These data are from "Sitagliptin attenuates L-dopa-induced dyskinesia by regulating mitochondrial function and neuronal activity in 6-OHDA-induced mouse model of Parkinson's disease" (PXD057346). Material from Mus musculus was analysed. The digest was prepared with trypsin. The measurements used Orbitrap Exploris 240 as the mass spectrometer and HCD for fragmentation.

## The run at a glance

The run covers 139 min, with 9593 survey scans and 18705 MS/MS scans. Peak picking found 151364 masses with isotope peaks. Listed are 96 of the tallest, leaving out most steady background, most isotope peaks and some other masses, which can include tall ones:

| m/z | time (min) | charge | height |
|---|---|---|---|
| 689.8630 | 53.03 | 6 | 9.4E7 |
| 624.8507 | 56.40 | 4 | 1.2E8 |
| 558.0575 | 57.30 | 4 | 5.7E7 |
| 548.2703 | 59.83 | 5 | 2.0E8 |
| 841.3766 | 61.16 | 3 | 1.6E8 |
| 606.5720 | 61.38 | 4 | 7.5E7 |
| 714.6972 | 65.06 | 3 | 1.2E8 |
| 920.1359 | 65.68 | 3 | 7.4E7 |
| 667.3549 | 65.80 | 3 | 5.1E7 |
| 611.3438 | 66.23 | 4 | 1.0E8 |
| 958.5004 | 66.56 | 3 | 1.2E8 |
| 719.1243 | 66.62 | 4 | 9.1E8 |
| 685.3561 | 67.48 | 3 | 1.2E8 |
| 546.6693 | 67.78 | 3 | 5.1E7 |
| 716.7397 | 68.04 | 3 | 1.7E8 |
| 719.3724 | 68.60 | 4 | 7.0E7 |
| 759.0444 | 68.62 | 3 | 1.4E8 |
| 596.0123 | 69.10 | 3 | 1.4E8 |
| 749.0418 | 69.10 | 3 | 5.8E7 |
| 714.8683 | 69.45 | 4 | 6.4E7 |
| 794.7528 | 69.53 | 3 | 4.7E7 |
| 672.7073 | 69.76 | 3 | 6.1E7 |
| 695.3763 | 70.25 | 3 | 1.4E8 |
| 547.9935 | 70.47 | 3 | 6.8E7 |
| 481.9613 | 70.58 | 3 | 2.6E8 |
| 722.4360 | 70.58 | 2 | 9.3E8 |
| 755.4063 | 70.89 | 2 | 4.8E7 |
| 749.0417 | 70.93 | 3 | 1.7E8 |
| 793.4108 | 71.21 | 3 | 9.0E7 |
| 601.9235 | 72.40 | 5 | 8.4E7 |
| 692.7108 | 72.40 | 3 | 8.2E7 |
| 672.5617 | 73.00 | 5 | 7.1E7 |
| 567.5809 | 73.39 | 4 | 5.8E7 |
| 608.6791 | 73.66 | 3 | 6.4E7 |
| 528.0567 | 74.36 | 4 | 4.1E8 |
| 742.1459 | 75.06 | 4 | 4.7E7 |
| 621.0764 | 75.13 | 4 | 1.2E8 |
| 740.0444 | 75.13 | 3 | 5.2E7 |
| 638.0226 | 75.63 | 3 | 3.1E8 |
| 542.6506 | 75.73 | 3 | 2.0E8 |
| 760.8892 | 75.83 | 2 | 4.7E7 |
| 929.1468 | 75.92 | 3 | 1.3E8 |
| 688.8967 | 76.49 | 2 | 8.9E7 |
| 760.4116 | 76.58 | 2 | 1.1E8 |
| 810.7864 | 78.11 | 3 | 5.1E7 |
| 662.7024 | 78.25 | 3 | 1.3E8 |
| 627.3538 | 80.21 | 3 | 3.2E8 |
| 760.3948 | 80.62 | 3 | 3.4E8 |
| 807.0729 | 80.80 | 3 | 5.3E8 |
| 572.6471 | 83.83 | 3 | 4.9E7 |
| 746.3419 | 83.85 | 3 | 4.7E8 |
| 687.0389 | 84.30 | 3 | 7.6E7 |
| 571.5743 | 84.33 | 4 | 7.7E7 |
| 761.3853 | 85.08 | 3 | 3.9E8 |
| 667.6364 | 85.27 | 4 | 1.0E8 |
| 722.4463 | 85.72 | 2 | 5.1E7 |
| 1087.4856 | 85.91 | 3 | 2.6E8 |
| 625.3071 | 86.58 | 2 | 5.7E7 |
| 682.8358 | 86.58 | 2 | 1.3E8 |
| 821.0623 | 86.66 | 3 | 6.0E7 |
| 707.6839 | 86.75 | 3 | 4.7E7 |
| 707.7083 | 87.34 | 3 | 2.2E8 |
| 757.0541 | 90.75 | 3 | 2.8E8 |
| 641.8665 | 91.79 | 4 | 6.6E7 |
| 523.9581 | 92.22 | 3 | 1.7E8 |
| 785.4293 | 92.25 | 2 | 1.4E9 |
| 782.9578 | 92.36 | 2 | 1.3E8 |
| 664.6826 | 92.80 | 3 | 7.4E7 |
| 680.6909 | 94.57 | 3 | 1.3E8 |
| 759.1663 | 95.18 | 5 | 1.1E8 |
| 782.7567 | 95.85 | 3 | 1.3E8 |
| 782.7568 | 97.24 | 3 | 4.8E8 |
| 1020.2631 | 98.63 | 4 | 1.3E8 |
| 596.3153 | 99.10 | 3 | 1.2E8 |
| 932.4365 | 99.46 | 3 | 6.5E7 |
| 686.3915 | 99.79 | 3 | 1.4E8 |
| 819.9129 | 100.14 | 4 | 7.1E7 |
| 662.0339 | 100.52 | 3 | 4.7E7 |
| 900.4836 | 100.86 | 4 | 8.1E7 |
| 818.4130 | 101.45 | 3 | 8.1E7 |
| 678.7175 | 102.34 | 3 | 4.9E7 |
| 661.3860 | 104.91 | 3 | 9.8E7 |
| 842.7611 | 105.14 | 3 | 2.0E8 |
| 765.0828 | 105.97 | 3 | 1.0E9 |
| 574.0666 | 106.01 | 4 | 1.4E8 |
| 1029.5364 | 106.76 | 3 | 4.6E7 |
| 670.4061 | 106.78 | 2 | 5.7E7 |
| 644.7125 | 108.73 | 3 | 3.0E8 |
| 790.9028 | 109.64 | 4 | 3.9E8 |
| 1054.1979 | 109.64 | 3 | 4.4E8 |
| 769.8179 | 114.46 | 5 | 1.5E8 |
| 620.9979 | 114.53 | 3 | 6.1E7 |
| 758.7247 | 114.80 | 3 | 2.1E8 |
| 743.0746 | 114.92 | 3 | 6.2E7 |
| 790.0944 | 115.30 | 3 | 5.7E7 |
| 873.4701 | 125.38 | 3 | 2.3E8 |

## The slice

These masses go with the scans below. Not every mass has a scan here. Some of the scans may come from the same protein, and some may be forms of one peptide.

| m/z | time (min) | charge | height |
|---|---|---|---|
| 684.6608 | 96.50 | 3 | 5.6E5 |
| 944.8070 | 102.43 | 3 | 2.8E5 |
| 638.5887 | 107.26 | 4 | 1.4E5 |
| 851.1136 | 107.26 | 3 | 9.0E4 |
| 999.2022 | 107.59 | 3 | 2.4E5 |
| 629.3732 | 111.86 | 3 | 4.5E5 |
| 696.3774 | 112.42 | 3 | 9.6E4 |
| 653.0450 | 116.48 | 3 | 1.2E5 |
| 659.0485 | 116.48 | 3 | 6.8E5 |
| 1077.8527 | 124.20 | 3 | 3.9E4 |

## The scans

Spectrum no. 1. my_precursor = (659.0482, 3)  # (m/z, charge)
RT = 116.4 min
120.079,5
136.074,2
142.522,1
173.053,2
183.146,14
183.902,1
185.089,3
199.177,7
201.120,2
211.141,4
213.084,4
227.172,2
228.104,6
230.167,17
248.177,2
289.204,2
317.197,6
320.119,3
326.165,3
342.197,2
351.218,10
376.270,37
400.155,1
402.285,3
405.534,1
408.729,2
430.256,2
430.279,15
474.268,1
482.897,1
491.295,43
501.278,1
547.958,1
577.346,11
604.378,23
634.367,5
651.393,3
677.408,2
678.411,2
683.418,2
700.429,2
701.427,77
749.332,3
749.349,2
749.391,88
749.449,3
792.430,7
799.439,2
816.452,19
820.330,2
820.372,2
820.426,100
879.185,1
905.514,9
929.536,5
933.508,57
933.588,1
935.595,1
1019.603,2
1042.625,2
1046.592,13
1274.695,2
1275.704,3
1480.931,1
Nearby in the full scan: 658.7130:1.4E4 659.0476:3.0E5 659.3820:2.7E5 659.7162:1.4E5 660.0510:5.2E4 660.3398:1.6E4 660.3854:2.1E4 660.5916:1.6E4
Interpretation: (+229.16)-SIFGDALLIDPLDK(+229.16)
Estimated confidence: confident, 99%
Peak identities:
imm. F	120.079
internal GD	173.053
internal PL-CO	183.146
internal DP-CO	185.089
internal LL-CO	199.177
internal PL	211.141
internal DP	213.084
internal LL	227.172
whole tag	230.167
a1	289.204
b1	317.197
internal FGD	320.119
internal IDP	326.165
internal LID	342.197
y4++	351.218
y1	376.270
a2	402.285
y5++	408.729
b2	430.279
y2-NH3	474.268
y2	491.295
b3	577.346
y3	604.378
b4	634.367
y4-H2O	683.418
y4	701.427
b5	749.391
a6	792.430
y5	816.452
b6	820.426
a7	905.514
y6	929.536
b7	933.508
y7	1042.625
b8	1046.592
b10	1274.695
b10 isotope	1275.704

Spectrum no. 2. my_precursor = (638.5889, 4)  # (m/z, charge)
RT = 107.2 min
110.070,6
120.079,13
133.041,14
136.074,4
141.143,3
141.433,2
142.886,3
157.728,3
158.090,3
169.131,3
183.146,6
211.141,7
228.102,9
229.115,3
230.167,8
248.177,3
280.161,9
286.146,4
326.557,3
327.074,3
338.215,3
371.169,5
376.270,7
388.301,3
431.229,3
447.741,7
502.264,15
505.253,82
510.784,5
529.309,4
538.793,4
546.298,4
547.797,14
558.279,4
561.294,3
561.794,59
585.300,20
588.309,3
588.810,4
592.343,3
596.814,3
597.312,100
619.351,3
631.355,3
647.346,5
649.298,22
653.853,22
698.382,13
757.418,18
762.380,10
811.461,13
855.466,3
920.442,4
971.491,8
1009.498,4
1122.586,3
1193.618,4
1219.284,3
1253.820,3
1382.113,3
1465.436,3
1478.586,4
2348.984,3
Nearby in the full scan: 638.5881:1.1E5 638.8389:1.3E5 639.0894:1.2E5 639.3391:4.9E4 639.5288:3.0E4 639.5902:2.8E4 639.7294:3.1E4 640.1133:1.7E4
Interpretation: (+229.16)-DALLDHDLALPLC(+57.02)LLM(+15.99)AQQR
Estimated confidence: confident, 99%
Peak identities:
imm. H	110.070
imm. C(cam)	133.041
y1-NH3	158.090
internal LP-CO	183.146
internal LP	211.141
internal LD	229.115
whole tag	230.167
y2-NH3	286.146
internal PLC(+57.02)	371.169
y3	431.229
b6++	447.741
y4	502.264
b7++	505.253
b3	529.309
b8++	561.794
y5-CH4SO	585.300
b9-H2O++	588.309
b9-H2O++ isotope	588.810
b9++	597.312
y5	649.298
b10++	653.853
y6-CH4SO	698.382
b5	757.418
y6	762.380
y7-CH4SO	811.461
y8-CH4SO	971.491
b7	1009.498
b8	1122.586
b9	1193.618

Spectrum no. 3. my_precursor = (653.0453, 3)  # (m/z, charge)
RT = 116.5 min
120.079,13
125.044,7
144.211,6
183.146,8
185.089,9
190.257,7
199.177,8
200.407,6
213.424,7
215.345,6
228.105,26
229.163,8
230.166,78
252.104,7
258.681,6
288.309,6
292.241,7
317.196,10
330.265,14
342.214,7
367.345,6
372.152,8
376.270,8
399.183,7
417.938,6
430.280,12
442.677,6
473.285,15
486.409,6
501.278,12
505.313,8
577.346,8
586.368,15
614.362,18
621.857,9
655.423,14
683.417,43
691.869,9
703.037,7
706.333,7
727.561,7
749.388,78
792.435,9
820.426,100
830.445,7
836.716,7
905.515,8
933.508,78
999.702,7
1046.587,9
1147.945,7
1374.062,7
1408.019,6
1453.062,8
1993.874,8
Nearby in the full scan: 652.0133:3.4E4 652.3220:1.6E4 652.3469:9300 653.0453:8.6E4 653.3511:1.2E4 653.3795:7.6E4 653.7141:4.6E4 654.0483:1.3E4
Relative to scan 1, this peptide measures about 18.01 Da lighter. Shared peaks include scan 1's b1, b2, b3, b5, b6, b7, b8 and y1. Moved by the same mass, divided by the ion's charge: that scan's y2 to 473.285, y3 to 586.368, y4 to 683.417, y4++ to 342.214.
Interpretation: (+229.16)-SIFGDALLIDPLD(-18.01)K(+229.16)
Estimated confidence: probable, 90%
Peak identities:
imm. F	120.079
whole tag	230.166
b1	317.196
y4++	342.214
y1	376.270
b2	430.280
y2	473.285
b3	577.346
y3	586.368
y4	683.417
b5	749.388
a6	792.435
b6	820.426
a7	905.515
b7	933.508
b8	1046.587

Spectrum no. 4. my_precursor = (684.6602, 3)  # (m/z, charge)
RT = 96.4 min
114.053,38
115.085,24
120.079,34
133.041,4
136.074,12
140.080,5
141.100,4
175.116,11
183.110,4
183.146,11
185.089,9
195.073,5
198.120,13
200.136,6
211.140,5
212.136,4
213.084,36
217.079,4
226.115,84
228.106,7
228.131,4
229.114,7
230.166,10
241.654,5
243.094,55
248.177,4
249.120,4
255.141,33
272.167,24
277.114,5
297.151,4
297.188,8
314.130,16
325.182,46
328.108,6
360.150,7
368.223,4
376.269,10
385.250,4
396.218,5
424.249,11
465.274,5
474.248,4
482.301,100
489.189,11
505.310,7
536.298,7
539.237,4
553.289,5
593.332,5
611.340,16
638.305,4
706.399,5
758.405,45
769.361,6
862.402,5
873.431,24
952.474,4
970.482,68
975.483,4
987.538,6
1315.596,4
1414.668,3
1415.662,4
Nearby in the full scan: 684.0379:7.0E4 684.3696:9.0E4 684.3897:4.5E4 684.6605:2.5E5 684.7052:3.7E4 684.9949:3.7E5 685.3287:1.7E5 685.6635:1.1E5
Interpretation: (+42.01)-AEAPQVVETDPDFEPLPR
Estimated confidence: confident, 99%
Peak identities:
b1	114.053
imm. F	120.079
y1	175.116
internal PL-CO	183.146
internal DP-CO	185.089
internal PQ-CO	198.120
internal QV-CO	200.136
internal PL	211.140
internal DP	213.084
internal TD	217.079
internal PQ	226.115
internal QV	228.131
internal VE	229.114
y4++	241.654
b2	243.094
internal FE-CO	249.120
y2-NH3	255.141
y2	272.167
internal FE	277.114
internal APQ	297.151
b3	314.130
internal PQV	325.182
internal DPD	328.108
internal PDF	360.150
y3-NH3	368.223
y3	385.250
internal APQV	396.218
internal PQVV	424.249
y4-NH3	465.274
y4	482.301
internal PDFE	489.189
b5	539.237
internal PQVVE	553.289
y5-H2O	593.332
y5	611.340
b6	638.305
y6	758.405
y7	873.431
y8-H2O	952.474
y8	970.482
y11	1315.596
y12	1414.668
y12 isotope	1415.662

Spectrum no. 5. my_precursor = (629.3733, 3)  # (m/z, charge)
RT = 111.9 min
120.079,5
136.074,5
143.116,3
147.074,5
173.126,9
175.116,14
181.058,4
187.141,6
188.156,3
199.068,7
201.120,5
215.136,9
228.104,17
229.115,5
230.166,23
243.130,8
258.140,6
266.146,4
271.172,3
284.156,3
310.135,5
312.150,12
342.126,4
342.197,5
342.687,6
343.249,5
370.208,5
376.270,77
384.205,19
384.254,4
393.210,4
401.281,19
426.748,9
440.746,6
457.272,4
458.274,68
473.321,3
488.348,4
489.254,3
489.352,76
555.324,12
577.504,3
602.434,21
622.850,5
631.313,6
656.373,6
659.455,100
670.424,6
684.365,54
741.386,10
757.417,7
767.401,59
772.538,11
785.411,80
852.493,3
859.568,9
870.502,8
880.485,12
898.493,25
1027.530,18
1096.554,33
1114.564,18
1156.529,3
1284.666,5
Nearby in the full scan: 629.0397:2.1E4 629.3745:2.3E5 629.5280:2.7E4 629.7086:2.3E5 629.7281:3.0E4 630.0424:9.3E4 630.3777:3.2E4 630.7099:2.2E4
Interpretation: (+229.16)-LDPETLESLGLIK(+229.16)
Estimated confidence: confident, 99%
Peak identities:
internal SL-CO	173.126
internal TL-CO	187.141
internal SL	201.120
internal TL	215.136
whole tag	230.166
internal LE	243.130
internal SLG	258.140
internal DPE	342.126
b1	343.249
y1	376.270
b2	458.274
y2	489.352
b3	555.324
y3	602.434
a4	656.373
y4	659.455
b4	684.365
a5	757.417
b5-H2O	767.401
y5	772.538
b5	785.411
y6	859.568
a6	870.502
b6-H2O	880.485
b6	898.493
b7	1027.530
b8-H2O	1096.554
b8	1114.564
b10	1284.666

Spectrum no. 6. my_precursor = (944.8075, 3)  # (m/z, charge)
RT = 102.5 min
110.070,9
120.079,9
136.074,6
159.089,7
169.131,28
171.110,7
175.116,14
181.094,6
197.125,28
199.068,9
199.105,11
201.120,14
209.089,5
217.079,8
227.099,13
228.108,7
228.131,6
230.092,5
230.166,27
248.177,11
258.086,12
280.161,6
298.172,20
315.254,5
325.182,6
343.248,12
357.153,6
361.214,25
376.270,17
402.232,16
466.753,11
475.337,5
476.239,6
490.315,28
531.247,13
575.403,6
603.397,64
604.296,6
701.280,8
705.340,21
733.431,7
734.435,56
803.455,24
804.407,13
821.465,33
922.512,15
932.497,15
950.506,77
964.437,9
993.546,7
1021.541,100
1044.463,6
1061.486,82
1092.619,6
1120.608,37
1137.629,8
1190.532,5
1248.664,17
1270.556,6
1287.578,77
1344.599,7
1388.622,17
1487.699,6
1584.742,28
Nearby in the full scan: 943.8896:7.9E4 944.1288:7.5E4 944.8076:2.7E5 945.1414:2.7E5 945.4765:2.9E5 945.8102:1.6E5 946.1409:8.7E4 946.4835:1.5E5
Interpretation: (+229.16)-LFLMSEAVQPVTPEPC(+57.02)VTQDSVR
Estimated confidence: confident, 99%
Peak identities:
imm. F	120.079
internal PV-CO	169.131
internal AV	171.110
y1	175.116
internal TP-H2O	181.094
internal PV	197.125
internal SE-H2O	199.068
internal TP	199.105
internal VT	201.120
internal PE-H2O	209.089
internal SE	217.079
internal PE	227.099
internal VQ	228.131
internal PC(+57.02)-CO	230.092
whole tag	230.166
internal PC(+57.02)	258.086
internal PVT-H2O	280.161
internal PVT	298.172
a1	315.254
internal VQP	325.182
b1	343.248
internal PC(+57.02)V	357.153
y3	361.214
y4	476.239
b2	490.315
y9++	531.247
a3	575.403
b3	603.397
y5	604.296
internal PC(+57.02)VTQD	701.280
y6	705.340
b4	734.435
b5-H2O	803.455
y7	804.407
b5	821.465
a6	922.512
b6-H2O	932.497
b6	950.506
y8	964.437
a7	993.546
b7	1021.541
y9-NH3	1044.463
y9	1061.486
a8	1092.619
b8	1120.608
y10	1190.532
b9	1248.664
y11-NH3	1270.556
y11	1287.578
y12	1388.622
y13	1487.699
y14	1584.742

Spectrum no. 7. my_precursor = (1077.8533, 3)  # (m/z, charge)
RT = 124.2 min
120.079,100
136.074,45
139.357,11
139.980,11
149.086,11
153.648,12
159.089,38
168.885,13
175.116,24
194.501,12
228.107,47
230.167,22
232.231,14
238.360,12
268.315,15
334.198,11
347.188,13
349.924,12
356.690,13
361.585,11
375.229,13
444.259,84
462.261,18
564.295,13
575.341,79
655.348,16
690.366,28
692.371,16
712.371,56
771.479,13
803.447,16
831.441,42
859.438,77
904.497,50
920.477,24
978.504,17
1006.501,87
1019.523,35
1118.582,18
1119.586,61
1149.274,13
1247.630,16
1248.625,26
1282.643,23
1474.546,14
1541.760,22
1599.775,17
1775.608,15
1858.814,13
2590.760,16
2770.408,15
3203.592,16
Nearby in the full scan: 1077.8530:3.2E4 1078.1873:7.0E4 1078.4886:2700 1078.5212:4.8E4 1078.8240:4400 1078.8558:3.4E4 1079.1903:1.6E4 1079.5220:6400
Interpretation: (+229.16)-VDPNGFFLYWTGPNM(+15.99)EVDTLDISSIR
Estimated confidence: confident, 99%
Peak identities:
imm. F	120.079
imm. Y	136.074
imm. W	159.089
y1	175.116
whole tag	230.167
y3	375.229
b2	444.259
y4	462.261
y5	575.341
b4	655.348
y6	690.366
b5	712.371
y7	803.447
a6	831.441
b6	859.438
y8	904.497
a7	978.504
b7	1006.501
y9	1019.523
y10	1118.582
b8	1119.586
y11	1247.630
b9	1282.643
y14-CH4SO	1541.760

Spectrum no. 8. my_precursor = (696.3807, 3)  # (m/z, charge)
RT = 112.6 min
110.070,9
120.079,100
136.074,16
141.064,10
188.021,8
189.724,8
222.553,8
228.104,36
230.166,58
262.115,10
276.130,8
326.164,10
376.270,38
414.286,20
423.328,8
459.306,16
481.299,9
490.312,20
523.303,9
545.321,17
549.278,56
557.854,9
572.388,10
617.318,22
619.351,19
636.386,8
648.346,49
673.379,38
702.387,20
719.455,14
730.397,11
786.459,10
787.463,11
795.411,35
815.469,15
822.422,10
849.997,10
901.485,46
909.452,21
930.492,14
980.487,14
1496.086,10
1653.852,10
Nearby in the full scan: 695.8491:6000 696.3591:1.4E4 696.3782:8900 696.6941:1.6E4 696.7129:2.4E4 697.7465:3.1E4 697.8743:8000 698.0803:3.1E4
Interpretation: (+229.16)-ALMQLDFQQFLM(+15.99)K(+229.16)
Estimated confidence: probable, 90%
Peak identities:
imm. F	120.079
whole tag	230.166
y1	376.270
b2	414.286
y2-CH4SO	459.306
y2	523.303
b3	545.321
y3-CH4SO	572.388
y3-NH3	619.351
y3	636.386
b4	673.379
y4-CH4SO	719.455
b5	786.459
b6	901.485

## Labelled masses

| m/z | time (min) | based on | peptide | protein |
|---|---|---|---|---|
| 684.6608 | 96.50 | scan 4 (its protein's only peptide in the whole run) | (+42.01)-AEAPQVVETDPDFEPLPR | Foxo1 (rests on one peptide) |
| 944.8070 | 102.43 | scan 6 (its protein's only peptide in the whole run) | (+229.16)-LFLMSEAVQPVTPEPC(+57.02)VTQDSVR | Sema5b (rests on one peptide) |
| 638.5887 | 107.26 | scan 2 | (+229.16)-DALLDHDLALPLC(+57.02)LLM(+15.99)AQQR | Thoc2 |
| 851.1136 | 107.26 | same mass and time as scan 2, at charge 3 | (+229.16)-DALLDHDLALPLC(+57.02)LLM(+15.99)AQQR | Thoc2 |
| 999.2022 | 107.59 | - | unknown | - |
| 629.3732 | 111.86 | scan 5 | (+229.16)-LDPETLESLGLIK(+229.16) | Thoc2 |
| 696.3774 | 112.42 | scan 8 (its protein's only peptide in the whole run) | (+229.16)-ALMQLDFQQFLM(+15.99)K(+229.16) | Vps50 (rests on one peptide) |
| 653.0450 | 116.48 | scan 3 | (+229.16)-SIFGDALLIDPLD(-18.01)K(+229.16) | Plcb3 |
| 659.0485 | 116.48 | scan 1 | (+229.16)-SIFGDALLIDPLDK(+229.16) | Plcb3 |
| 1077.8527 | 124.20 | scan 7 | (+229.16)-VDPNGFFLYWTGPNM(+15.99)EVDTLDISSIR | Plcb3 |

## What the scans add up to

- Scans 1, 3 and 7: 2 peptides of 1-phosphatidylinositol 4,5-bisphosphate phosphodiesterase beta-3 (Plcb3, P51432). These scans cover residues 45-70 and 431-444 of its 1234 residues.
- Scans 2 and 5: 2 peptides of THO complex subunit 2 (Thoc2, B1AZI6). These scans cover residues 127-139 and 731-750 of its 1594 residues.